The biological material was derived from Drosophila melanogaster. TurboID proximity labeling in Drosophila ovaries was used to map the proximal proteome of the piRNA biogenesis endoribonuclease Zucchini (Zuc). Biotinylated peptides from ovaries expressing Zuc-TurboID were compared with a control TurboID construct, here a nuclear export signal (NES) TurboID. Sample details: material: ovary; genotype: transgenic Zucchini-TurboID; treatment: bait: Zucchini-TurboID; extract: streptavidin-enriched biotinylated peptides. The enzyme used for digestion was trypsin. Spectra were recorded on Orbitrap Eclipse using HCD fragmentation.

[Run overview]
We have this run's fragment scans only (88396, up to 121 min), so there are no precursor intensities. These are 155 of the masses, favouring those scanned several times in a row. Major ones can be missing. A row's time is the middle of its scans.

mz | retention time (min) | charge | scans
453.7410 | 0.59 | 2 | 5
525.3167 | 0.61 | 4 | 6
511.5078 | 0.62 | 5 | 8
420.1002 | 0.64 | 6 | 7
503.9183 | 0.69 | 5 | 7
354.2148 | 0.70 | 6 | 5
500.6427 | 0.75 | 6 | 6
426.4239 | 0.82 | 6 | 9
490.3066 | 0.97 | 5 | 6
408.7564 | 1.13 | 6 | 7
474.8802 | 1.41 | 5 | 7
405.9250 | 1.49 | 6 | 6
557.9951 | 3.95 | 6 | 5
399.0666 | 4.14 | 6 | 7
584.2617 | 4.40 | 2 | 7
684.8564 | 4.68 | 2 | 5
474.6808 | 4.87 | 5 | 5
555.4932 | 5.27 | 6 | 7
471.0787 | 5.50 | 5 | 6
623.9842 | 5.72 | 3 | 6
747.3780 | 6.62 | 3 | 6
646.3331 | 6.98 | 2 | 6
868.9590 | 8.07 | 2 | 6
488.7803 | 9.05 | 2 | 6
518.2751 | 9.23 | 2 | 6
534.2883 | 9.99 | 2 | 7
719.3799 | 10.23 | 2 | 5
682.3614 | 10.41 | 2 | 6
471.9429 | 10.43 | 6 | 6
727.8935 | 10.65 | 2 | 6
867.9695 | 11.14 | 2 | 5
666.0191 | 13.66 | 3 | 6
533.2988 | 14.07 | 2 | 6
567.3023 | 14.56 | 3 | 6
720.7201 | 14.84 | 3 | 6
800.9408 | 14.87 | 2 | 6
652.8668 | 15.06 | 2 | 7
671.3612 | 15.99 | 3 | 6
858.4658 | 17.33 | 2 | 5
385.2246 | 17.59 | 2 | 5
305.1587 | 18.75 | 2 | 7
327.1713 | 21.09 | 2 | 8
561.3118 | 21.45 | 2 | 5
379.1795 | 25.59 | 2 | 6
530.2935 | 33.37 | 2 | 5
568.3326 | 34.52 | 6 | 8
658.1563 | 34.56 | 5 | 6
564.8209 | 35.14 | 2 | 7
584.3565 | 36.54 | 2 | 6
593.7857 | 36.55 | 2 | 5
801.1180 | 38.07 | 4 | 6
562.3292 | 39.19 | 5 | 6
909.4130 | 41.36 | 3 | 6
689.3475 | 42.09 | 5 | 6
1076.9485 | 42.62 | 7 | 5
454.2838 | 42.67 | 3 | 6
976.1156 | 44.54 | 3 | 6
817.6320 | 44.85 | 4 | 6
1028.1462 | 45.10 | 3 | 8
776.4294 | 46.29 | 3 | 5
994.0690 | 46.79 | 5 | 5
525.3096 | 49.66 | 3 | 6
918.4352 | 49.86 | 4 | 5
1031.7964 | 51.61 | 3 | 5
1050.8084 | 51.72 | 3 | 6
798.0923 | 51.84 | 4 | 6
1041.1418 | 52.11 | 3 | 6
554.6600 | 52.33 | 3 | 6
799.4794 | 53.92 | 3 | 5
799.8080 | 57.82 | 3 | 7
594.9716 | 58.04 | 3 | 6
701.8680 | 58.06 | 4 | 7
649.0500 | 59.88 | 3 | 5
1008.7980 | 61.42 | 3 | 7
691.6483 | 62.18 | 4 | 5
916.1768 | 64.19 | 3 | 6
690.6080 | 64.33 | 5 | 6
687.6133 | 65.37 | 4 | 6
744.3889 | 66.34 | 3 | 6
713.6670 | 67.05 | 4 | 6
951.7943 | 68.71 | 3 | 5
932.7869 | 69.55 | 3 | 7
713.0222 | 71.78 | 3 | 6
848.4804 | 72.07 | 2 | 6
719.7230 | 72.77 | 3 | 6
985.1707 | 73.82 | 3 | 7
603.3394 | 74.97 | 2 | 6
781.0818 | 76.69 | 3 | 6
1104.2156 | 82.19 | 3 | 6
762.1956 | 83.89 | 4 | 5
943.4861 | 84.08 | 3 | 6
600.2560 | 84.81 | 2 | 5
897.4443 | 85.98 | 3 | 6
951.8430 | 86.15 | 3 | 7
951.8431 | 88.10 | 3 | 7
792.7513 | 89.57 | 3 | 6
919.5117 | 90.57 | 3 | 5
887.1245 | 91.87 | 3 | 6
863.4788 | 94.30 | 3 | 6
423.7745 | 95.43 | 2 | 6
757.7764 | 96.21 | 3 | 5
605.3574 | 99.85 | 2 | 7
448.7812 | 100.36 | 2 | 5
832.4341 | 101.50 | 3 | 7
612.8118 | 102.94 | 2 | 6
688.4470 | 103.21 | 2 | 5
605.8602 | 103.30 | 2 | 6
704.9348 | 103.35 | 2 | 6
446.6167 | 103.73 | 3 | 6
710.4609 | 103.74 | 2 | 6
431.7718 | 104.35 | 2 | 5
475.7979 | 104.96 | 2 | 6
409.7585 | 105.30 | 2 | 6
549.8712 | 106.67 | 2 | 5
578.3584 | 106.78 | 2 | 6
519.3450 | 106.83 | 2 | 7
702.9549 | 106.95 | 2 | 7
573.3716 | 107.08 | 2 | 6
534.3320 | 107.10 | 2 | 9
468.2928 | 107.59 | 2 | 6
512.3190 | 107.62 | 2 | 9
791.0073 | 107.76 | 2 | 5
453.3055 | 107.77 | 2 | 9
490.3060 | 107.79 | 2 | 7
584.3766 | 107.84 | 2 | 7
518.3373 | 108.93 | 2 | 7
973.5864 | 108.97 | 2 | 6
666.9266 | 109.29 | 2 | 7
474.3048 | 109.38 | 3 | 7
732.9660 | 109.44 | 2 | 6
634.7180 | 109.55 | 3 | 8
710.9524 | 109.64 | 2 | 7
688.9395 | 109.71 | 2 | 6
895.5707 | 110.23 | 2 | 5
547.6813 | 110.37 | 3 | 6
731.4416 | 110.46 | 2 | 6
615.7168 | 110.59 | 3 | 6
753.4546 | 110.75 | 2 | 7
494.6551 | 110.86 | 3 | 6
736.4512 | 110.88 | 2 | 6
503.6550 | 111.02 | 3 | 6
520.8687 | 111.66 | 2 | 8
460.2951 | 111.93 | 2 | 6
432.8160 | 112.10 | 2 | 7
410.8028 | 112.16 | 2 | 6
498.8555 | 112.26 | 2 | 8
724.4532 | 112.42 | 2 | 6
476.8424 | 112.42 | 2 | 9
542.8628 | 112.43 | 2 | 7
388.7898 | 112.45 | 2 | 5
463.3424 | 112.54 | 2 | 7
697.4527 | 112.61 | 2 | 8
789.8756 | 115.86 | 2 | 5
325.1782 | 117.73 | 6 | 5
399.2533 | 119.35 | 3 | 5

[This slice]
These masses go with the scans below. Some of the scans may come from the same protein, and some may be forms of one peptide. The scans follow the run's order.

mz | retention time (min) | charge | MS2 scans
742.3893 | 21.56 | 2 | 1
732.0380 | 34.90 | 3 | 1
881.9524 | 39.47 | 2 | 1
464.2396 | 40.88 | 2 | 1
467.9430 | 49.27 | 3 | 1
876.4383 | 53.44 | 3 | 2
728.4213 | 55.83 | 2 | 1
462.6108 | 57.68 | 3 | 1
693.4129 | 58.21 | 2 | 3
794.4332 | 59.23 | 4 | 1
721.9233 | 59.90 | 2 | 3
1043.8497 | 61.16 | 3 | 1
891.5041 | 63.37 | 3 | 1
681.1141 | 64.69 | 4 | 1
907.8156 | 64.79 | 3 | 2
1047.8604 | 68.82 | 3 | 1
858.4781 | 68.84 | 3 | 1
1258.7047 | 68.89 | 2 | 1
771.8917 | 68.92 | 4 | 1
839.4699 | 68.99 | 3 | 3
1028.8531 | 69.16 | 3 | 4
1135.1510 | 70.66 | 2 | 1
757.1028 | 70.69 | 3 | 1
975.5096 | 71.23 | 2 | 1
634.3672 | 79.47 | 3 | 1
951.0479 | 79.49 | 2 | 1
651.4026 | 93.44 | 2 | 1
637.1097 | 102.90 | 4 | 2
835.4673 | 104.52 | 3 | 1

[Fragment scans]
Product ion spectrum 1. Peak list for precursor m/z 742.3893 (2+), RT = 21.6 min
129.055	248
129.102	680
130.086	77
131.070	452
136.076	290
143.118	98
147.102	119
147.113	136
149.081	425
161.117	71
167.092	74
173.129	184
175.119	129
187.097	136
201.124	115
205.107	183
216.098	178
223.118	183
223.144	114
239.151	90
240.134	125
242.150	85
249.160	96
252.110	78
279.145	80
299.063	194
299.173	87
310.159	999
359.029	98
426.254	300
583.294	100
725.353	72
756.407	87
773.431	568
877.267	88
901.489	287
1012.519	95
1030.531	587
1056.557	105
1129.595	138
Ions assigned: 136.076 [immonium Y], 175.119 [y1], 426.254 [a2], 583.294 [b3], 756.407 [y6-NH3], 773.431 [y6], 901.489 [y8], 1012.519 [y9-H2O], 1030.531 [y9], 1129.595 [y10]
Candidate: K[Biotin]VEGAPPLQYR
Posterior probability: 90%
From: Peroxisomal membrane protein PEX16 (Pex16, Q9VPB9)

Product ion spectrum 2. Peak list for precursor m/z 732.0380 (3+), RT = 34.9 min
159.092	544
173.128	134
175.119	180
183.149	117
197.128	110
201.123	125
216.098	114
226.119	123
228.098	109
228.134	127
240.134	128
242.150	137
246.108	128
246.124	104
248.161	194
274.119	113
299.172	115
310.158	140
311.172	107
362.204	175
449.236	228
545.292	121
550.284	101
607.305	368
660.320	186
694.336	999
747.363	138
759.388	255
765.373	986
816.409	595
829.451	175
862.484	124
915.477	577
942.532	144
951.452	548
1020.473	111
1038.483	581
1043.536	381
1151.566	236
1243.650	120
Ions assigned: 159.092 [immonium W], 173.128 [int LS-CO], 201.123 [int LS], 216.098 [int NT], 228.098 [int SGT-H2O], 228.134 [int VQ], 242.150 [int QL], 246.108 [int SGT], 246.124 [int SW-CO], 248.161 [y2], 274.119 [int SW], 362.204 [y3], 449.236 [y4], 545.292 [b5], 550.284 [y5], 607.305 [y6], 660.320 [b6], 694.336 [y7], 747.363 [y8-H2O], 759.388 [b7], 765.373 [y8], 816.409 [b8], 915.477 [b9], 951.452 [y9], 1020.473 [y10-H2O], 1038.483 [y10], 1043.536 [b10], 1151.566 [y11], 1243.650 [b12]
Candidate: TSDKLDVGVQLSWASGTSNTK
Posterior probability: 99%
From: Voltage-dependent anion-selective channel (porin, Q94920)

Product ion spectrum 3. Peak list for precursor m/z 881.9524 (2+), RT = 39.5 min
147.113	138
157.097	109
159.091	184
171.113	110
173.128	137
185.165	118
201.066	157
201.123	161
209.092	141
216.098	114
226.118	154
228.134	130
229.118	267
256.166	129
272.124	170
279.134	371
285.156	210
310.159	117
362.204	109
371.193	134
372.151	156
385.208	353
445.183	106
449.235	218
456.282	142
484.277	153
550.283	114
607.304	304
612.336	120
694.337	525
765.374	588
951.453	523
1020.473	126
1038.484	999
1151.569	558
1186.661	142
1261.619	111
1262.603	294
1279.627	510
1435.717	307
Compared with scan 2, the neutral mass is about 431.20 Da lighter. The peaks in common include scan 2's y4, y5, y6, y7, y8, y9, y10 and y11. Shifted by that mass: scan 2's b6 to 229.118 (b2 here), b8 to 385.208 (b4 here), b9 to 484.277 (b5 here), b10 to 612.336 (b6 here).
Ions assigned: 147.113 [y1], 157.097 [int VG], 159.091 [immonium W], 201.123 [a2], 216.098 [int NT], 228.134 [int VQ], 229.118 [b2], 256.166 [int VGV], 272.124 [int DVG], 285.156 [int GVQ], 362.204 [y3], 371.193 [int DVGV], 385.208 [b4], 449.235 [y4], 456.282 [a5], 484.277 [b5], 550.283 [y5], 607.304 [y6], 612.336 [b6], 694.337 [y7], 765.374 [y8], 951.453 [y9], 1020.473 [y10-H2O], 1038.484 [y10], 1151.569 [y11], 1261.619 [y12-H2O], 1262.603 [y12-NH3], 1279.627 [y12], 1435.717 [y14]
Candidate: LDVGVQLSWASGTSNTK
Posterior probability: 99%
From: Voltage-dependent anion-selective channel (porin, Q94920)

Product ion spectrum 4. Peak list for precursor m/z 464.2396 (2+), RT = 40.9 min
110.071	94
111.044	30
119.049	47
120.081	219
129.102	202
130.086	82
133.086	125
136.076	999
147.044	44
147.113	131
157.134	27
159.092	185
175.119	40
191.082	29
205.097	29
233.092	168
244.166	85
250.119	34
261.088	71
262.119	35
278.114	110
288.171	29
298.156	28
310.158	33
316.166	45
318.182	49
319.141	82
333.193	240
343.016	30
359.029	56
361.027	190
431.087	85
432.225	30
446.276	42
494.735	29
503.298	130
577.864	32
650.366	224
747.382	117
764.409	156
Ions assigned: 120.081 [immonium F], 129.102 [y1-H2O], 130.086 [y1-NH3], 136.076 [immonium Y], 147.113 [y1], 159.092 [immonium W], 205.097 [int FG], 250.119 [a2], 261.088 [b2-NH3], 262.119 [int NF], 278.114 [b2], 316.166 [y2-NH3], 318.182 [int FGL], 319.141 [int NFG], 333.193 [y2], 432.225 [int NFGL], 446.276 [y3], 503.298 [y4], 650.366 [y5], 747.382 [y6-NH3], 764.409 [y6]
Candidate: YNFGLWK
Posterior probability: 99%
From: Voltage-dependent anion-selective channel (porin, Q94920)

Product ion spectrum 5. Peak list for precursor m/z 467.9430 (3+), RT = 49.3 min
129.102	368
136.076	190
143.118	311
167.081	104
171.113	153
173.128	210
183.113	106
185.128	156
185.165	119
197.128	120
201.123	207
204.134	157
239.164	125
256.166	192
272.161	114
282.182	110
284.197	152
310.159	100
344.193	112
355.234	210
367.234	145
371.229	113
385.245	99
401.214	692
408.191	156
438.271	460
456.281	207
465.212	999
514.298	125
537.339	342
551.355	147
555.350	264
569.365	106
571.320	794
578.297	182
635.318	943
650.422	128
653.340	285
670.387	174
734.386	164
Ions assigned: 129.102 [y1-H2O], 143.118 [int VA-CO], 171.113 [int VA], 173.128 [a2], 183.113 [b2-H2O], 185.128 [int AL], 201.123 [b2], 204.134 [y2], 256.166 [int ALA], 272.161 [int TVA], 282.182 [b3-H2O], 284.197 [int VAL], 344.193 [y4-CH4SO], 355.234 [int VALA], 371.229 [b4], 385.245 [int TVAL], 401.214 [y5-CH4SO], 408.191 [y4], 465.212 [y5], 514.298 [y6-CH4SO], 537.339 [b6-H2O], 555.350 [b6], 571.320 [y7-CH4SO], 578.297 [y6], 635.318 [y7], 650.422 [b7-H2O], 670.387 [y8-CH4SO], 734.386 [y8]
Candidate: VTVALALVGIGGM[Oxidation]GK
Posterior probability: 99%
From: Cytochrome c oxidase subunit 7A, mitochondrial (COX7A, Q9VHS2)

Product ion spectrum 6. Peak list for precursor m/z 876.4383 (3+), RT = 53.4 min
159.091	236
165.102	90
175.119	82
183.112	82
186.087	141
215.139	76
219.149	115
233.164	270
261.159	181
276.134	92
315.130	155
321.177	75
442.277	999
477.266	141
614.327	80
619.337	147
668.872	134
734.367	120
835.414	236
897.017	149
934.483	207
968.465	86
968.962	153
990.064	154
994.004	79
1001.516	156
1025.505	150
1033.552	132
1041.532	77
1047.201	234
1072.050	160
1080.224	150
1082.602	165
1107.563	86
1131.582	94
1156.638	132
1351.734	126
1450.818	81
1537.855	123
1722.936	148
Ions assigned: 159.091 [immonium W], 219.149 [a2], 734.367 [y8], 835.414 [y9], 934.483 [y10], 1033.552 [y11]
Candidate: VFGSSVDLSKMGEWAVVTGSTDGIGK
Posterior probability: 60%
From: RH59310p (spidey, Q9W3N1), if the peptide is right

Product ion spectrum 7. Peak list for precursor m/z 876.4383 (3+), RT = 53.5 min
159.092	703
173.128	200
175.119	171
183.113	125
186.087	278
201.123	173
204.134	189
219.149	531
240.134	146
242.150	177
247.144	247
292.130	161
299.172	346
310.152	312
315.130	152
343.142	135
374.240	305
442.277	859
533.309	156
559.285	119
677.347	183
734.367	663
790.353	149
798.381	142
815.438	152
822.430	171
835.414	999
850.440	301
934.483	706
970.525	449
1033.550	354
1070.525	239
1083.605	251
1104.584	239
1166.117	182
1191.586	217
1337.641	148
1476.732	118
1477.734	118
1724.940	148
Ions assigned: 159.092 [immonium W], 173.128 [int LS-CO], 183.113 [int LS-H2O], 201.123 [int LS], 204.134 [y2], 219.149 [a2], 247.144 [b2], 292.130 [int FGS], 374.240 [y4], 559.285 [b6-H2O], 677.347 [y7], 734.367 [y8], 835.414 [y9], 934.483 [y10], 1033.550 [y11], 1104.584 [y12], 1337.641 [b13], 1476.732 [y15], 1477.734 [y15 13C]
Candidate: VFGSSVDLSKMGEWAVVTGSTDGIGK
Posterior probability: 90%
From: RH59310p (spidey, Q9W3N1)

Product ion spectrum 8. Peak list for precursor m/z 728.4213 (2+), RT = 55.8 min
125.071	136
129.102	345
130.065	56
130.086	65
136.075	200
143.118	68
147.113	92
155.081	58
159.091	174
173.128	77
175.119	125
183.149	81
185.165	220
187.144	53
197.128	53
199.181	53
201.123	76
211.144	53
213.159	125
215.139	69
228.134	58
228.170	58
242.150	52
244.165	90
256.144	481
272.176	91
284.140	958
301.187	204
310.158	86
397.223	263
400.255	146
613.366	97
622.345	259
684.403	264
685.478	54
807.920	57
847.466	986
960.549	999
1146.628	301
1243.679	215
Ions assigned: 129.102 [y1-H2O], 130.086 [y1-NH3], 136.075 [immonium Y], 147.113 [y1], 155.081 [int GP], 159.091 [immonium W], 183.149 [int LP-CO], 185.165 [a2], 211.144 [int LP], 213.159 [b2], 244.165 [y2], 256.144 [int PW-CO], 284.140 [int PW], 301.187 [y3], 397.223 [int LPW], 400.255 [y4], 613.366 [y6], 622.345 [y11 2+], 684.403 [y7], 847.466 [y8], 960.549 [y9], 1146.628 [y10], 1243.679 [y11]
Candidate: VLPWIYANVVGPK
Posterior probability: 99%
From: RH59310p (spidey, Q9W3N1)

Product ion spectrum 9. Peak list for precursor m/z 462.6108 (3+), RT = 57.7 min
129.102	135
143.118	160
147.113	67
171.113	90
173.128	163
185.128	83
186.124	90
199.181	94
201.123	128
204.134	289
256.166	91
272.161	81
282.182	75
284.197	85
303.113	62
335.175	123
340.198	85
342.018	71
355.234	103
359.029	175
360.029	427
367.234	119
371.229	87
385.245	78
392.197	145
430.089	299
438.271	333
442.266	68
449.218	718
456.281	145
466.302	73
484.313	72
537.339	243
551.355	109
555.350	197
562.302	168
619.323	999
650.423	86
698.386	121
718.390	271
Against scan 5, the neutral mass is about 16.00 Da lighter. The peaks in common include scan 5's b2, b4, b6 and y2. Moved by the same mass: that scan's y4 to 392.197, y5 to 449.218, y6 to 562.302, y7 to 619.323, y8 to 718.390.
Ions assigned: 129.102 [y1-H2O], 143.118 [int VA-CO], 147.113 [y1], 171.113 [int VA], 173.128 [a2], 185.128 [int AL], 186.124 [y2-H2O], 201.123 [b2], 204.134 [y2], 256.166 [int ALA], 272.161 [int TVA], 282.182 [b3-H2O], 284.197 [int VAL], 303.113 [int GGMG], 335.175 [y3], 355.234 [int VALA], 371.229 [b4], 385.245 [int TVAL], 392.197 [y4], 449.218 [y5], 466.302 [b5-H2O], 484.313 [b5], 537.339 [b6-H2O], 555.350 [b6], 562.302 [y6], 619.323 [y7], 650.423 [b7-H2O], 718.390 [y8]
Candidate: VTVALALVGIGGMGK
Posterior probability: 99%
From: Cytochrome c oxidase subunit 7A, mitochondrial (COX7A, Q9VHS2)

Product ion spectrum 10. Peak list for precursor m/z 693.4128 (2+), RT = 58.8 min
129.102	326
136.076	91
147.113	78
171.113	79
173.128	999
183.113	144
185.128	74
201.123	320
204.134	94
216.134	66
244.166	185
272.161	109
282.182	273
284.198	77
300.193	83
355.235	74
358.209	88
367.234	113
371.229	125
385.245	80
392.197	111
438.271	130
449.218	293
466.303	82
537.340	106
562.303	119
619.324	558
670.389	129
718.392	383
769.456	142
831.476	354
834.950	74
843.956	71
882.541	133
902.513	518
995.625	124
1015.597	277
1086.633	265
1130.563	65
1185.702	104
The same neutral mass as scan 9, in a different charge state. Recurring here: scan 9's b4, y1, y2, y4, y5, y6, y7 and y8.
Ions assigned: 129.102 [y1-H2O], 147.113 [y1], 171.113 [int VA], 173.128 [a2], 183.113 [b2-H2O], 185.128 [int AL], 201.123 [b2], 204.134 [y2], 272.161 [int TVA], 282.182 [b3-H2O], 284.198 [int VAL], 300.193 [b3], 355.235 [int VALA], 371.229 [b4], 385.245 [int TVAL], 392.197 [y4], 449.218 [y5], 466.303 [b5-H2O], 537.340 [b6-H2O], 562.303 [y6], 619.324 [y7], 718.392 [y8], 831.476 [y9], 902.513 [y10], 1015.597 [y11], 1086.633 [y12], 1185.702 [y13]
Candidate: VTVALALVGIGGMGK
Posterior probability: 99%
From: Cytochrome c oxidase subunit 7A, mitochondrial (COX7A, Q9VHS2)

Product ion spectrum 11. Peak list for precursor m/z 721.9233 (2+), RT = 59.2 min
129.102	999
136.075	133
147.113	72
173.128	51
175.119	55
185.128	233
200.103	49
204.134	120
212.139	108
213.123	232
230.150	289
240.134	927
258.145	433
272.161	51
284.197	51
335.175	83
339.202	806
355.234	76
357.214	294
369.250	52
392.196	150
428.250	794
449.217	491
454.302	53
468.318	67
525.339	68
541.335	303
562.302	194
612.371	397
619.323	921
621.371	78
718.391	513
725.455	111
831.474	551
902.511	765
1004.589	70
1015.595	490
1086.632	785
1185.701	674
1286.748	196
Relative to scan 10, the neutral mass is about 57.02 Da heavier. Recurring here: that scan's y6, y7, y8, y9, y10, y11, y12 and y13. Moved by the same mass: that scan's b2 to 258.145, b3 to 357.214, b4 to 428.250.
Ions assigned: 129.102 [a1], 147.113 [y1], 185.128 [int AL], 204.134 [y2], 230.150 [a2], 240.134 [b2-H2O], 258.145 [b2], 272.161 [int TVA], 284.197 [int VAL], 335.175 [y3], 339.202 [b3-H2O], 355.234 [int VALA], 357.214 [b3], 369.250 [int ALAL], 392.196 [y4], 428.250 [b4], 449.217 [y5], 541.335 [b5], 562.302 [y6], 612.371 [b6], 619.323 [y7], 718.391 [y8], 725.455 [b7], 831.474 [y9], 902.511 [y10], 1015.595 [y11], 1086.632 [y12], 1185.701 [y13], 1286.748 [y14]
Candidate: [Carbamidomethyl]-VTVALALVGIGGMGK
Posterior probability: 85%
From: Cytochrome c oxidase subunit 7A, mitochondrial (COX7A, Q9VHS2)

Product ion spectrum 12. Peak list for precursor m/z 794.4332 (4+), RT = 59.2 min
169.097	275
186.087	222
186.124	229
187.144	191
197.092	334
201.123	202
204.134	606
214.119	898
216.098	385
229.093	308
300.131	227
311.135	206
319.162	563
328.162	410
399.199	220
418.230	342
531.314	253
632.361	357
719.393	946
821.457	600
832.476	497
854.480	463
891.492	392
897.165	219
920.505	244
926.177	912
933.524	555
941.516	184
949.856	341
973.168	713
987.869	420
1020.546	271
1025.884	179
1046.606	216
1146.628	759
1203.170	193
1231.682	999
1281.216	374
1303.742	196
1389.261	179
Ions assigned: 186.087 [int NA], 186.124 [a2], 197.092 [b2-NH3], 201.123 [int VT], 204.134 [y2], 214.119 [b2], 216.098 [int SQ], 229.093 [int NN], 300.131 [int NNA], 311.135 [b3-NH3], 319.162 [y3], 328.162 [b3], 399.199 [b4], 418.230 [y4], 531.314 [y5], 632.361 [y6], 719.393 [y7], 821.457 [y23 3+], 832.476 [y8], 854.480 [y24 3+], 897.165 [y25 3+], 926.177 [y26 3+], 933.524 [y9], 949.856 [y27 3+], 987.869 [y28 3+], 1025.884 [y29 3+], 1046.606 [y10], 1146.628 [y21 2+], 1203.170 [y22 2+], 1231.682 [y23 2+], 1281.216 [y24 2+], 1303.742 [y13]
Candidate: VNNASQVGLGYQQKLRDGVTLTLSTLVDGK
Posterior probability: 99%
From: Voltage-dependent anion-selective channel (porin, Q94920)

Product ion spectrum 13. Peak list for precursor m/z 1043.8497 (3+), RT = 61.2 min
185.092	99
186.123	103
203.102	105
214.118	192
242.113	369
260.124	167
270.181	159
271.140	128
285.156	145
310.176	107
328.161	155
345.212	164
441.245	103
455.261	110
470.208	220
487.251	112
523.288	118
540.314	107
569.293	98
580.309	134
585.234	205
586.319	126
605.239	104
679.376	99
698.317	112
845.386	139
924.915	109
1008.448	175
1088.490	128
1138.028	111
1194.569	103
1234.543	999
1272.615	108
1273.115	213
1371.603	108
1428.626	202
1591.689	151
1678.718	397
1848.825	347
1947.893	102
Ions assigned: 185.092 [b2-H2O], 186.123 [int NV-CO], 203.102 [b2], 214.118 [int NV], 242.113 [b3-H2O], 260.124 [b3], 270.181 [int GVL], 271.140 [int NVG], 285.156 [int GLN], 310.176 [y2], 328.161 [int VNN], 441.245 [int LVNN], 470.208 [y3], 487.251 [b5], 569.293 [b6-NH3], 585.234 [y4], 586.319 [b6], 698.317 [y5], 845.386 [y6], 924.915 [y15 2+], 1008.448 [y7], 1088.490 [y18 2+], 1138.028 [y19 2+], 1194.569 [y20 2+], 1234.543 [y9], 1272.615 [y22 2+], 1273.115 [y22 2+ 13C], 1371.603 [y10], 1428.626 [y11], 1591.689 [y12], 1678.718 [y13], 1848.825 [y15], 1947.893 [y16]
Candidate: TTGLNVGVLVNNVGISYGHPEYFLDC[Carbamidomethyl]YK
Posterior probability: 99%
From: RH59310p (spidey, Q9W3N1)

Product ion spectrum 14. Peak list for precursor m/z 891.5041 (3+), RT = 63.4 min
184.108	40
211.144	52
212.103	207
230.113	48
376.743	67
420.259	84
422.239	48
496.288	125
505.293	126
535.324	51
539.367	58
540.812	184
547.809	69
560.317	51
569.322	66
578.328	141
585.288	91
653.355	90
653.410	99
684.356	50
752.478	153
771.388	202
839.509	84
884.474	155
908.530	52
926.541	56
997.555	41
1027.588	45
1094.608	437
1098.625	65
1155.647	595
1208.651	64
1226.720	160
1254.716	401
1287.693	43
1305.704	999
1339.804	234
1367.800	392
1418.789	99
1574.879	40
Ions assigned: 184.108 [int PN-CO], 211.144 [int IP], 212.103 [int PN], 230.113 [int TAG], 376.743 [b7 2+], 420.259 [b8 2+], 422.239 [int IPNP], 505.293 [b10-H2O 2+], 535.324 [int PNPLL], 539.367 [b5], 540.812 [b11-H2O 2+], 547.809 [y10 2+], 569.322 [b12-H2O 2+], 578.328 [b12 2+], 585.288 [y5], 653.355 [y12 2+], 653.410 [b6], 684.356 [y6], 752.478 [b7], 771.388 [y7], 839.509 [b8], 884.474 [y8], 908.530 [b9-H2O], 926.541 [b9], 997.555 [y9], 1027.588 [b10], 1094.608 [y10], 1098.625 [b11], 1155.647 [b12], 1208.651 [y11], 1226.720 [a13], 1254.716 [b13], 1287.693 [y12-H2O], 1305.704 [y12], 1339.804 [a14], 1367.800 [b14], 1418.789 [y13], 1574.879 [y15]
Candidate: RGVIINVSSTAGVIPNPLLSVYSSTK
Posterior probability: 99%
From: RH59310p (spidey, Q9W3N1)

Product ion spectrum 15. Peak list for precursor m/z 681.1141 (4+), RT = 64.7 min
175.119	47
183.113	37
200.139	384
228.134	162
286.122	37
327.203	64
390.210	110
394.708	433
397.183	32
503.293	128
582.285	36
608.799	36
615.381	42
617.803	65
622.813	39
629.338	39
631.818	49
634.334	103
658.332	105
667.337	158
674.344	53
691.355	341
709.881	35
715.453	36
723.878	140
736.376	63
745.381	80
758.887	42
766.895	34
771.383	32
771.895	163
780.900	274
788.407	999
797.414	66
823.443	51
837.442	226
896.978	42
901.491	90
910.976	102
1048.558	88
Ions assigned: 175.119 [y1], 200.139 [a2], 228.134 [b2], 286.122 [int PGM], 327.203 [b3], 390.210 [y3], 394.708 [y7 2+], 503.293 [y4], 629.338 [b12 2+], 634.334 [y5], 691.355 [y6], 723.878 [y13-H2O 2+], 736.376 [b14-H2O 2+], 745.381 [b14 2+], 771.383 [y7-NH3], 771.895 [b15-H2O 2+], 780.900 [b15 2+], 788.407 [y7], 837.442 [b16 2+], 901.491 [y8], 910.976 [b17 2+], 1048.558 [y9]
Candidate: NIVAANIHSVTHMTALFLPGMISQR
Posterior probability: 99%
From: RH59310p (spidey, Q9W3N1)

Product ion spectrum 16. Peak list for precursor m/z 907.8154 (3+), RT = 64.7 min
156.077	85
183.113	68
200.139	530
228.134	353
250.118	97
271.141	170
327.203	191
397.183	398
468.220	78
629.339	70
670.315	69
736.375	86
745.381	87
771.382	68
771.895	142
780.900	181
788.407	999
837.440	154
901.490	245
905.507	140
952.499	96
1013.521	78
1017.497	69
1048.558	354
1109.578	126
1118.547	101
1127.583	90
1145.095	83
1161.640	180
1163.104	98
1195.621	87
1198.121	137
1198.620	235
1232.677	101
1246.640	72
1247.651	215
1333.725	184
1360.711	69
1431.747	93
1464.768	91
The same neutral mass as scan 15, in a different charge state and at about the same time. Shared peaks include that scan's b3, b12 2+, b14 2+, b15 2+, b16 2+, y7, y8 and y9.
Ions assigned: 200.139 [a2], 228.134 [b2], 327.203 [b3], 629.339 [b12 2+], 736.375 [b14-H2O 2+], 745.381 [b14 2+], 771.382 [y7-NH3], 771.895 [b15-H2O 2+], 780.900 [b15 2+], 788.407 [y7], 837.440 [b16 2+], 901.490 [y8], 1013.521 [y18 2+], 1048.558 [y9], 1161.640 [y10], 1198.121 [y22 2+], 1198.620 [y22 2+ 13C], 1232.677 [y11], 1247.651 [y23 2+], 1333.725 [y12], 1464.768 [y13]
Candidate: NIVAANIHSVTHMTALFLPGMISQR
Posterior probability: 90%
From: RH59310p (spidey, Q9W3N1)

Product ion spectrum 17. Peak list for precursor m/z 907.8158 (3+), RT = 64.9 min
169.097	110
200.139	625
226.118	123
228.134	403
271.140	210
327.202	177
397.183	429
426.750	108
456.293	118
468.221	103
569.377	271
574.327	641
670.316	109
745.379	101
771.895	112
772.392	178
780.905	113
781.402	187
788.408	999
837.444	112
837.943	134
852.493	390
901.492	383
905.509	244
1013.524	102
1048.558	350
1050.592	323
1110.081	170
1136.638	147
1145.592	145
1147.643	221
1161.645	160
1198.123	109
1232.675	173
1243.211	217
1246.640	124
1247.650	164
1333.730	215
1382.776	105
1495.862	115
The same precursor as scan 16 and at about the same time. The peaks in common include that scan's y8, y9, y10, y11, y12, y18 2+, y22 2+ and y23 2+.
Ions assigned: 200.139 [a2], 228.134 [b2], 327.202 [b3], 745.379 [b14 2+], 771.895 [b15-H2O 2+], 772.392 [b15-NH3 2+], 780.905 [b15 2+], 781.402 [b15 2+ 13C], 788.408 [y7], 837.444 [b16 2+], 837.943 [b16 2+ 13C], 901.492 [y8], 1013.524 [y18 2+], 1048.558 [y9], 1110.081 [b21 2+], 1161.645 [y10], 1198.123 [y22 2+], 1232.675 [y11], 1247.650 [y23 2+], 1333.730 [y12]
Candidate: NIVAANIHSVTHMTALFLPGMISQR
Posterior probability: 90%
From: RH59310p (spidey, Q9W3N1)

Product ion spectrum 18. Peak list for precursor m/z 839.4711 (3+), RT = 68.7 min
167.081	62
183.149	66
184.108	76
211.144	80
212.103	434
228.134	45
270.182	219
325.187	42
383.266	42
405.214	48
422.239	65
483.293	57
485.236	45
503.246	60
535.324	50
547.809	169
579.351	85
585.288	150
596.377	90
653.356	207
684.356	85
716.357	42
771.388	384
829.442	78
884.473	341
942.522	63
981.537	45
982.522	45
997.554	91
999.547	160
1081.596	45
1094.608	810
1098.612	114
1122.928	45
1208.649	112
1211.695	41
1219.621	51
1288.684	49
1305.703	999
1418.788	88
Against scan 14, the neutral mass is about 156.10 Da lighter. Shared peaks include that scan's y8, y9, y10, y10 2+, y11, y12, y12 2+ and y13. Shifted by that mass: scan 14's b5 to 383.266 (b4 here), b7 to 596.377 (b6 here), b11 to 942.522 (b10 here), b12 to 999.547 (b11 here), b13 to 1098.612 (b12 here).
Ions assigned: 183.149 [int IP-CO], 184.108 [int PN-CO], 211.144 [int IP], 212.103 [int PN], 228.134 [int IN], 270.182 [b3], 325.187 [int IPN], 383.266 [b4], 422.239 [int IPNP], 535.324 [int PNPLL], 547.809 [y10 2+], 579.351 [b6-NH3], 585.288 [y5], 596.377 [b6], 653.356 [y12 2+], 684.356 [y6], 771.388 [y7], 884.473 [y8], 942.522 [b10], 981.537 [b11-H2O], 982.522 [b11-NH3], 997.554 [y9], 999.547 [b11], 1081.596 [b12-NH3], 1094.608 [y10], 1098.612 [b12], 1208.649 [y11], 1211.695 [b13], 1288.684 [y12-NH3], 1305.703 [y12], 1418.788 [y13]
Candidate: GVIINVSSTAGVIPNPLLSVYSSTK
Posterior probability: 99%
From: RH59310p (spidey, Q9W3N1)

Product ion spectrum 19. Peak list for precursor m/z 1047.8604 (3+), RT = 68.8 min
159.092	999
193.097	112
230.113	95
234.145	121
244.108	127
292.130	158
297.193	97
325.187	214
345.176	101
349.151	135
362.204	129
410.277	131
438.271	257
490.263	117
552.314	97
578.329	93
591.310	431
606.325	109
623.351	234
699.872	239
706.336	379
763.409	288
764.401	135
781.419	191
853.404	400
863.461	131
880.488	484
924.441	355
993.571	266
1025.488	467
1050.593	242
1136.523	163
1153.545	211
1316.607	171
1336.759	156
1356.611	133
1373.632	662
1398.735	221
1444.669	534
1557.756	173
Ions assigned: 159.092 [immonium W], 230.113 [int QT], 234.145 [y2], 244.108 [int GW], 292.130 [int YQ], 297.193 [a3], 325.187 [b3], 345.176 [y3-NH3], 349.151 [int GYQ], 362.204 [y3], 410.277 [a4], 438.271 [b4], 490.263 [y4], 552.314 [b5], 591.310 [y5], 606.325 [b6-NH3], 623.351 [b6], 706.336 [y6], 763.409 [b8-H2O], 781.419 [b8], 853.404 [y7], 863.461 [b9-NH3], 880.488 [b9], 924.441 [y8], 993.571 [b10], 1025.488 [y9], 1050.593 [b11], 1136.523 [y10-NH3], 1153.545 [y10], 1316.607 [y11], 1356.611 [y12-NH3], 1373.632 [y12], 1398.735 [b14], 1444.669 [y13], 1557.756 [y14]
Candidate: [Carbamidomethyl]-GPLINASAVLGYQGWLAGYQTAFDTQQSK
Posterior probability: 40%
From: Voltage-dependent anion-selective channel (porin, Q94920), if the peptide is right

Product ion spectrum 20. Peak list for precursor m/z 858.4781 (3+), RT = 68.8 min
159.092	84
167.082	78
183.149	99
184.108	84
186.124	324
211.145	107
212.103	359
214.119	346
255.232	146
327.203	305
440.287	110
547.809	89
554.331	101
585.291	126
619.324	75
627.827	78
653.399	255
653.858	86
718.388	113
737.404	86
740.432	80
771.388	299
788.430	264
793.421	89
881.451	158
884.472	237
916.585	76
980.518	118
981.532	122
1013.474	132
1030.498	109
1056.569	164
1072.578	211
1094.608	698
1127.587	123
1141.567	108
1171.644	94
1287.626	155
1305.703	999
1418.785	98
Compared with scan 18, the neutral mass is about 57.02 Da heavier. Shared peaks include scan 18's y5, y7, y8, y10, y10 2+, y12 and y13. Moved by the same mass: that scan's b3 to 327.203, b4 to 440.287, b6 to 653.399, b11 to 1056.569.
Ions assigned: 183.149 [int IP-CO], 184.108 [int PN-CO], 186.124 [a2], 211.145 [int IP], 212.103 [int PN], 214.119 [b2], 327.203 [b3], 440.287 [b4], 547.809 [y10 2+], 554.331 [b5], 585.291 [y5], 653.399 [b6], 740.432 [b7], 771.388 [y7], 884.472 [y8], 981.532 [b10-H2O], 1056.569 [b11], 1094.608 [y10], 1171.644 [y23-H2O 2+], 1305.703 [y12], 1418.785 [y13]
Candidate: [Carbamidomethyl]-GVIINVSSTAGVIPNPLLSVYSSTK
Posterior probability: 75%
From: RH59310p (spidey, Q9W3N1), if the peptide is right

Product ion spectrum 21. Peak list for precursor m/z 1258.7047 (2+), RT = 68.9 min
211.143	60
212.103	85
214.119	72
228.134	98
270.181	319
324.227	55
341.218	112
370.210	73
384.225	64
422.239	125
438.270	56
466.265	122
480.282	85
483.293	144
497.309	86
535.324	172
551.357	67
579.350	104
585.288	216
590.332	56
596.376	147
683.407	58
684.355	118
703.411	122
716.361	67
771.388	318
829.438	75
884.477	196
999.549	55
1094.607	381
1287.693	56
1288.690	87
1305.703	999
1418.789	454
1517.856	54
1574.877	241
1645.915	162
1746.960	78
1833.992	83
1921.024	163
Same neutral mass as scan 18, in a different charge state and at about the same time. Shared peaks include that scan's b11, y5, y6, y7, y8, y10, y12 and y13.
Ions assigned: 211.143 [int IP], 212.103 [int PN], 214.119 [int NV], 228.134 [int IN], 270.181 [b3], 324.227 [int PLL], 341.218 [int IIN], 422.239 [int IPNP], 438.270 [int NPLL], 480.282 [b5-NH3], 497.309 [b5], 535.324 [int PNPLL], 579.350 [b6-NH3], 585.288 [y5], 596.376 [b6], 683.407 [b7], 684.355 [y6], 771.388 [y7], 884.477 [y8], 999.549 [b11], 1094.607 [y10], 1287.693 [y12-H2O], 1288.690 [y12-H2O 13C], 1305.703 [y12], 1418.789 [y13], 1517.856 [y14], 1574.877 [y15], 1645.915 [y16], 1746.960 [y17], 1833.992 [y18], 1921.024 [y19]
Candidate: GVIINVSSTAGVIPNPLLSVYSSTK
Posterior probability: 99%
From: RH59310p (spidey, Q9W3N1)

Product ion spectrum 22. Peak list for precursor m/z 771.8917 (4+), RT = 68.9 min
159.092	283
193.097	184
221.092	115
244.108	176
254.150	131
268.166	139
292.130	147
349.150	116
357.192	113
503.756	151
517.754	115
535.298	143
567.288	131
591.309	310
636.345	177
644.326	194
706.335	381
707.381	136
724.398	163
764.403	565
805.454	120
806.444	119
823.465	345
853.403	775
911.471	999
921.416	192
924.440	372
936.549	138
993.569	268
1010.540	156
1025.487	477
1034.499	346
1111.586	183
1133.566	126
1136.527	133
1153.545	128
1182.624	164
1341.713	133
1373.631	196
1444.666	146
Ions assigned: 159.092 [immonium W], 193.097 [int GY-CO], 221.092 [int GY], 244.108 [int GW], 268.166 [b3], 292.130 [int YQ], 349.150 [int GYQ], 357.192 [int GWL], 591.309 [y5], 706.335 [y6], 724.398 [b8], 805.454 [b9-H2O], 806.444 [b9-NH3], 823.465 [b9], 853.403 [y7], 924.440 [y8], 936.549 [b10], 993.569 [b11], 1025.487 [y9], 1136.527 [y10-NH3], 1153.545 [y10], 1341.713 [b14], 1373.631 [y12], 1444.666 [y13]
Candidate: GPLINASAVLGYQGWLAGYQTAFDTQQSK
Posterior probability: 99%
From: Voltage-dependent anion-selective channel (porin, Q94920)

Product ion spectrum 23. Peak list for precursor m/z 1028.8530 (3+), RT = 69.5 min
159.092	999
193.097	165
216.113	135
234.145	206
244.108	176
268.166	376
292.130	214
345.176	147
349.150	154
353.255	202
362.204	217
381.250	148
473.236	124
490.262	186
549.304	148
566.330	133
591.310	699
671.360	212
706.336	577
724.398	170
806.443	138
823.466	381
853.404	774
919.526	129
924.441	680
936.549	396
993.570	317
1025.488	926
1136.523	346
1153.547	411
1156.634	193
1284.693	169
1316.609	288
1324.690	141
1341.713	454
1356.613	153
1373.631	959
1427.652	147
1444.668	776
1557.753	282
The same neutral mass as scan 22, at another charge. Recurring here: scan 22's y5, y6, y7, y8, y9, y10, y12 and y13.
Ions assigned: 159.092 [immonium W], 216.113 [int GW-CO], 234.145 [y2], 244.108 [int GW], 268.166 [b3], 292.130 [int YQ], 345.176 [y3-NH3], 349.150 [int GYQ], 353.255 [a4], 362.204 [y3], 381.250 [b4], 473.236 [y4-NH3], 490.262 [y4], 549.304 [b6-NH3], 566.330 [b6], 591.310 [y5], 706.336 [y6], 724.398 [b8], 806.443 [b9-NH3], 823.466 [b9], 853.404 [y7], 919.526 [b10-NH3], 924.441 [y8], 936.549 [b10], 993.570 [b11], 1025.488 [y9], 1136.523 [y10-NH3], 1153.547 [y10], 1156.634 [b12], 1284.693 [b13], 1316.609 [y11], 1324.690 [b14-NH3], 1341.713 [b14], 1356.613 [y12-NH3], 1373.631 [y12], 1427.652 [y13-NH3], 1444.668 [y13], 1557.753 [y14]
Candidate: GPLINASAVLGYQGWLAGYQTAFDTQQSK
Posterior probability: 99%
From: Voltage-dependent anion-selective channel (porin, Q94920)

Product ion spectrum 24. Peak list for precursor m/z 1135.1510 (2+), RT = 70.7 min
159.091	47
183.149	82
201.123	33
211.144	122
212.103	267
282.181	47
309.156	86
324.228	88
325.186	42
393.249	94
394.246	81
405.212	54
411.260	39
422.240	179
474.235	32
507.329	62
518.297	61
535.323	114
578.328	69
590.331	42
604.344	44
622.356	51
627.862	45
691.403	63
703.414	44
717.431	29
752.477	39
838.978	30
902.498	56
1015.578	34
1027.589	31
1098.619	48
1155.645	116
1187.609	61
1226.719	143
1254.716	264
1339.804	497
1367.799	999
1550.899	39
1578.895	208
Against scan 14, the neutral mass is about 403.20 Da lighter. Shared peaks include that scan's b7, b10, b11, b12, b12 2+, b13 and b14. Shifted by that mass: that scan's y10 to 691.403 (y6 here), y12 to 902.498 (y8 here), y13 to 1015.578 (y9 here).
Ions assigned: 183.149 [int IP-CO], 201.123 [int LS], 211.144 [int IP], 212.103 [int PN], 309.156 [int PNP], 324.228 [int PLL], 325.186 [int IPN], 411.260 [int PLLS], 422.240 [int IPNP], 535.323 [int PNPLL], 578.328 [b12 2+], 622.356 [int PNPLLS], 627.862 [b13 2+], 691.403 [y6], 752.477 [b7], 902.498 [y8], 1015.578 [y9], 1027.589 [b10], 1098.619 [b11], 1155.645 [b12], 1226.719 [a13], 1254.716 [b13], 1339.804 [a14], 1367.799 [b14], 1550.899 [a16], 1578.895 [b16]
Candidate: RGVIINVSSTAGVIPNPLLSVY
Posterior probability: 90%
From: RH59310p (spidey, Q9W3N1)

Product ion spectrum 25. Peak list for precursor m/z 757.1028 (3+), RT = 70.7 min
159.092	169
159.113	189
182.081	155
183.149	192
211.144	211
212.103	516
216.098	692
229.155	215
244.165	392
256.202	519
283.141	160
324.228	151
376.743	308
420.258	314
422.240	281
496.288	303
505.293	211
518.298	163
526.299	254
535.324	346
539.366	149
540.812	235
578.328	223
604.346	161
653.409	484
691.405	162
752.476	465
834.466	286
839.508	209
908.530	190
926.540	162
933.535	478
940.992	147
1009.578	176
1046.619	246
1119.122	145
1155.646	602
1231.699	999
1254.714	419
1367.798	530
The same neutral mass as scan 24, in a different charge state and at about the same time. Recurring here: that scan's b7, b12, b12 2+, b13, b14 and y6.
Ions assigned: 182.081 [y1], 183.149 [int IP-CO], 211.144 [int IP], 212.103 [int PN], 324.228 [int PLL], 376.743 [b7 2+], 420.258 [b8 2+], 422.240 [int IPNP], 505.293 [b10-H2O 2+], 535.324 [int PNPLL], 539.366 [b5], 540.812 [b11-H2O 2+], 578.328 [b12 2+], 653.409 [b6], 691.405 [y6], 752.476 [b7], 839.508 [b8], 908.530 [b9-H2O], 926.540 [b9], 1009.578 [b10-H2O], 1155.646 [b12], 1254.714 [b13], 1367.798 [b14]
Candidate: RGVIINVSSTAGVIPNPLLSVY
Posterior probability: 90%
From: RH59310p (spidey, Q9W3N1)

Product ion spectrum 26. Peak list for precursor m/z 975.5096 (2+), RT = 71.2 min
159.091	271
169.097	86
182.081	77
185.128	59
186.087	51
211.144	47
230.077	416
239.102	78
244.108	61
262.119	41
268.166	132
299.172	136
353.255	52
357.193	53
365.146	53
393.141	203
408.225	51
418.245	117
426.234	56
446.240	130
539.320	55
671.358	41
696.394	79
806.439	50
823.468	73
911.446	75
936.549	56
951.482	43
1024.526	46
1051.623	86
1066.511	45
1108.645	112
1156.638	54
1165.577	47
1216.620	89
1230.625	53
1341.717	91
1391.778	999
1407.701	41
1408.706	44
Compared with scan 23, this peptide measures about 1134.53 Da lighter. Shared peaks include scan 23's b3, b9, b10, b12 and b14. Shifted by that mass: that scan's y11 to 182.081 (y1 here), y12 to 239.102 (y2 here).
Ions assigned: 159.091 [immonium W], 182.081 [y1], 239.102 [y2], 268.166 [b3], 299.172 [int INA], 357.193 [int GWL], 806.439 [b9-NH3], 823.468 [b9], 936.549 [b10], 1156.638 [b12], 1341.717 [b14]
Candidate: GPLINASAVLGYQGWLAGY
Posterior probability: 90%
From: Voltage-dependent anion-selective channel (porin, Q94920)

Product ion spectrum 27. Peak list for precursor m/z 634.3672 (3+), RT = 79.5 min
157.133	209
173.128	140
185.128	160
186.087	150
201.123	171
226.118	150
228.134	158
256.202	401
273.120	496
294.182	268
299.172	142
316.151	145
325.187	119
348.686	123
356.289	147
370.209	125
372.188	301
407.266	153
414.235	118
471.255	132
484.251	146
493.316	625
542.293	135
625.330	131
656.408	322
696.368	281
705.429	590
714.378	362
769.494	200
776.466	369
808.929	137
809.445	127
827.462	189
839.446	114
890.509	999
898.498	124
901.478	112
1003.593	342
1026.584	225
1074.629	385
Ions assigned: 157.133 [int AI-CO], 185.128 [int AI], 186.087 [int GQ], 228.134 [int QV], 273.120 [b3], 294.182 [y2], 299.172 [int AIN], 370.209 [int AINA], 372.188 [b4], 407.266 [y3], 471.255 [b5], 542.293 [b6], 625.330 [b7-H2O], 696.368 [b8-H2O], 705.429 [y6], 714.378 [b8], 776.466 [y7], 809.445 [b9-H2O], 827.462 [b9], 890.509 [y8], 898.498 [b10], 1003.593 [y9], 1074.629 [y10]
Candidate: SGQVVATAIAINAANLLFK
Posterior probability: 99%
From: Proton-coupled zinc antiporter SLC30A9, mitochondrial (ZnT49B, A1Z935)

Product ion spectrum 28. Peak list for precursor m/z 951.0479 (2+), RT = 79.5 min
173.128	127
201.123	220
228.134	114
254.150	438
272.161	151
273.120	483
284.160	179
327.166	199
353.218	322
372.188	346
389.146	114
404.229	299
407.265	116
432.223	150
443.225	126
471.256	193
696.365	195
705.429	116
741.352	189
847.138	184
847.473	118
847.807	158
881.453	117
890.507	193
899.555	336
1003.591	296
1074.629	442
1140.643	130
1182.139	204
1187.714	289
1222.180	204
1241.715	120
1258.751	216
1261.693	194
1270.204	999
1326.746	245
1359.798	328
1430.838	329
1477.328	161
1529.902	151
Same neutral mass as scan 27, in a different charge state and at about the same time. Recurring here: that scan's b3, b4, b5, y3, y6, y8, y9 and y10.
Ions assigned: 228.134 [int QV], 254.150 [int VAT-H2O], 272.161 [int VAT], 273.120 [b3], 372.188 [b4], 407.265 [y3], 471.256 [b5], 696.365 [b8-H2O], 705.429 [y6], 890.507 [y8], 1003.591 [y9], 1074.629 [y10], 1187.714 [y11], 1241.715 [y12-NH3], 1258.751 [y12], 1359.798 [y13], 1430.838 [y14], 1529.902 [y15]
Candidate: SGQVVATAIAINAANLLFK
Posterior probability: 99%
From: Proton-coupled zinc antiporter SLC30A9, mitochondrial (ZnT49B, A1Z935)

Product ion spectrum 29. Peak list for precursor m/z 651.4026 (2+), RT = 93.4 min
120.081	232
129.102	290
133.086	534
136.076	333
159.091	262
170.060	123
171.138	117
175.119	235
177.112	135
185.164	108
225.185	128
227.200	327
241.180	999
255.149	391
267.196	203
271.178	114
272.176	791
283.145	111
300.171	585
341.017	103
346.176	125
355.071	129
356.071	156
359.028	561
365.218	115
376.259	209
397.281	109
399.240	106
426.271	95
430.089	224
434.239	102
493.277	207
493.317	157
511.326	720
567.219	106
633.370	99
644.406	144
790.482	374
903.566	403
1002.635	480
Ions assigned: 120.081 [immonium F], 129.102 [y1-H2O], 159.091 [immonium W], 272.176 [a2], 300.171 [b2], 365.218 [y3], 397.281 [int LVIA], 399.240 [b3], 426.271 [int ALIQ], 493.277 [y4], 790.482 [y7], 903.566 [y8], 1002.635 [y9]
Candidate: WLVIALIQAFK
Posterior probability: 99%
From: Peroxisomal membrane protein PEX16 (Pex16, Q9VPB9)

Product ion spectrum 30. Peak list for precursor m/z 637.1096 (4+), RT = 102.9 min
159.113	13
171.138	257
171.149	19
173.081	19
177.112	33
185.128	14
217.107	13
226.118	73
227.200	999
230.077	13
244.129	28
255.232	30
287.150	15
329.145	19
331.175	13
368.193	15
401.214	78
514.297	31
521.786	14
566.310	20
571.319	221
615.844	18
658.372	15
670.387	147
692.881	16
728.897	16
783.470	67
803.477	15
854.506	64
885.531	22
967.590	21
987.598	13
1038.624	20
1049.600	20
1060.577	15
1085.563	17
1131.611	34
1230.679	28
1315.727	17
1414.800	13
Ions assigned: 226.118 [b3-H2O], 244.129 [b3], 692.881 [b13-H2O 2+], 728.897 [b14-NH3 2+], 987.598 [y19 2+], 1085.563 [b10-H2O]
Candidate: GSVVDNVLYRVTVALALVGIGGM[Carbamidomethyl]GK
Posterior probability: 20%
Runners-up: GSVVDNVLYRVTVALALVGIGGMGK[Carbamidomethyl] (prob. 10%); GSVVD[Carbamidomethyl]NVLYRVTVALALVGIGGMGK (prob. 5%)
From: Cytochrome c oxidase subunit 7A, mitochondrial (COX7A, Q9VHS2), if the peptide is right

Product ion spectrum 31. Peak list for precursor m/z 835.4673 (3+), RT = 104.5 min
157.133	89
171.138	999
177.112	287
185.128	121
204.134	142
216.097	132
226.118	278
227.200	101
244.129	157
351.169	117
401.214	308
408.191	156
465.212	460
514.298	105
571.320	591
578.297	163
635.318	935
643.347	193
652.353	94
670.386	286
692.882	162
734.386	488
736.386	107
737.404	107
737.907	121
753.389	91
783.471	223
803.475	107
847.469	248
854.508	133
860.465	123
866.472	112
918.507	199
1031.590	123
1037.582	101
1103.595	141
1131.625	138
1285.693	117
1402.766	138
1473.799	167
Compared with scan 5, the neutral mass is about 1102.57 Da heavier. Recurring here: that scan's y2, y4, y5, y6, y7 and y8. Shifted by that mass: that scan's b4 to 1473.799 (b14 here).
Ions assigned: 157.133 [int AL-CO], 185.128 [int AL], 204.134 [y2], 226.118 [b3-H2O], 244.129 [b3], 351.169 [y3], 401.214 [y5-CH4SO], 408.191 [y4], 465.212 [y5], 514.298 [y6-CH4SO], 571.320 [y7-CH4SO], 578.297 [y6], 635.318 [y7], 643.347 [b12-H2O 2+], 652.353 [b12 2+], 670.386 [y8-CH4SO], 692.882 [b13-H2O 2+], 734.386 [y8], 737.404 [b14 2+], 737.907 [b14 2+ 13C], 783.471 [y9-CH4SO], 847.469 [y9], 854.508 [y10-CH4SO], 918.507 [y10], 1031.590 [y11], 1285.693 [b12-H2O], 1402.766 [b13], 1473.799 [b14]
Candidate: GSVVDNVLYRVTVALALVGIGGM[Oxidation]GK
Posterior probability: 99%
From: Cytochrome c oxidase subunit 7A, mitochondrial (COX7A, Q9VHS2)

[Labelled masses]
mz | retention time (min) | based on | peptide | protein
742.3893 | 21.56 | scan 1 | K[Biotin]VEGAPPLQYR | Pex16
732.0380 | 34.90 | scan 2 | TSDKLDVGVQLSWASGTSNTK | porin
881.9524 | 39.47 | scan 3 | LDVGVQLSWASGTSNTK | porin
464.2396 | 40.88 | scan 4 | YNFGLWK | porin
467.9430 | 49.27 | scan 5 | VTVALALVGIGGM[Oxidation]GK | COX7A
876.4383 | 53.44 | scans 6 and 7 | VFGSSVDLSKMGEWAVVTGSTDGIGK | spidey
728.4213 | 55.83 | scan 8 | VLPWIYANVVGPK | spidey
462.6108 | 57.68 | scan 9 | VTVALALVGIGGMGK | COX7A
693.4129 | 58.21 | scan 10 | VTVALALVGIGGMGK | COX7A
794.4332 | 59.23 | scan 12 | VNNASQVGLGYQQKLRDGVTLTLSTLVDGK | porin
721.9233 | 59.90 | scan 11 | [Carbamidomethyl]-VTVALALVGIGGMGK | COX7A
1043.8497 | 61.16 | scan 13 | TTGLNVGVLVNNVGISYGHPEYFLDC[Carbamidomethyl]YK | spidey
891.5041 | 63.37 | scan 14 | RGVIINVSSTAGVIPNPLLSVYSSTK | spidey
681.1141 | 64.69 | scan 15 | NIVAANIHSVTHMTALFLPGMISQR | spidey
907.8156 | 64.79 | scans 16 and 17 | NIVAANIHSVTHMTALFLPGMISQR | spidey
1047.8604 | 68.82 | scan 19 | [Carbamidomethyl]-GPLINASAVLGYQGWLAGYQTAFDTQQSK (only a guess) | porin, if the peptide is right
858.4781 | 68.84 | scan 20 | [Carbamidomethyl]-GVIINVSSTAGVIPNPLLSVYSSTK (uncertain) | spidey, if the peptide is right
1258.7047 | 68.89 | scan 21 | GVIINVSSTAGVIPNPLLSVYSSTK | spidey
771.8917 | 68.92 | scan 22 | GPLINASAVLGYQGWLAGYQTAFDTQQSK | porin
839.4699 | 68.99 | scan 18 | GVIINVSSTAGVIPNPLLSVYSSTK | spidey
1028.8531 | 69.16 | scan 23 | GPLINASAVLGYQGWLAGYQTAFDTQQSK | porin
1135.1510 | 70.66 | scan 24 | RGVIINVSSTAGVIPNPLLSVY | spidey
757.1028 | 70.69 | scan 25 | RGVIINVSSTAGVIPNPLLSVY | spidey
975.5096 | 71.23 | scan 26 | GPLINASAVLGYQGWLAGY | porin
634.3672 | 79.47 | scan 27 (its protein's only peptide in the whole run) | SGQVVATAIAINAANLLFK | ZnT49B (rests on one peptide)
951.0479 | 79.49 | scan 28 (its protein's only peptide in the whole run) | SGQVVATAIAINAANLLFK | ZnT49B (rests on one peptide)
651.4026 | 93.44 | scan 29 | WLVIALIQAFK | Pex16
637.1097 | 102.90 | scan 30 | GSVVDNVLYRVTVALALVGIGGM[Carbamidomethyl]GK (only a guess) | COX7A, if the peptide is right
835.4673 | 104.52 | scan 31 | GSVVDNVLYRVTVALALVGIGGM[Oxidation]GK | COX7A

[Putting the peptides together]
- Scans 1 and 29: 2 peptides of Peroxisomal membrane protein PEX16 (Pex16, Q9VPB9). These scans cover residues 115-125 and 190-200 of its 341 residues.
- Scans 2, 3, 4, 12, 22, 23 and 26: 6 peptides of Voltage-dependent anion-selective channel (porin, Q94920). These scans cover residues 21-27, 134-162, 197-217 and 236-265 of its 282 residues. Scan 19 may belong here too.
- Scans 5, 9, 10, 11 and 31: 2 peptides of Cytochrome c oxidase subunit 7A, mitochondrial (COX7A, Q9VHS2). These scans cover residues 54-78 of its 89 residues. Scan 30 may belong here too.
- Scans 7, 8, 13, 14, 15, 16, 17, 18, 21, 24 and 25: 7 peptides of RH59310p (spidey, Q9W3N1). These scans cover residues 28-66, 125-152 and 160-210 of its 321 residues. Scans 6 and 20 may belong here too.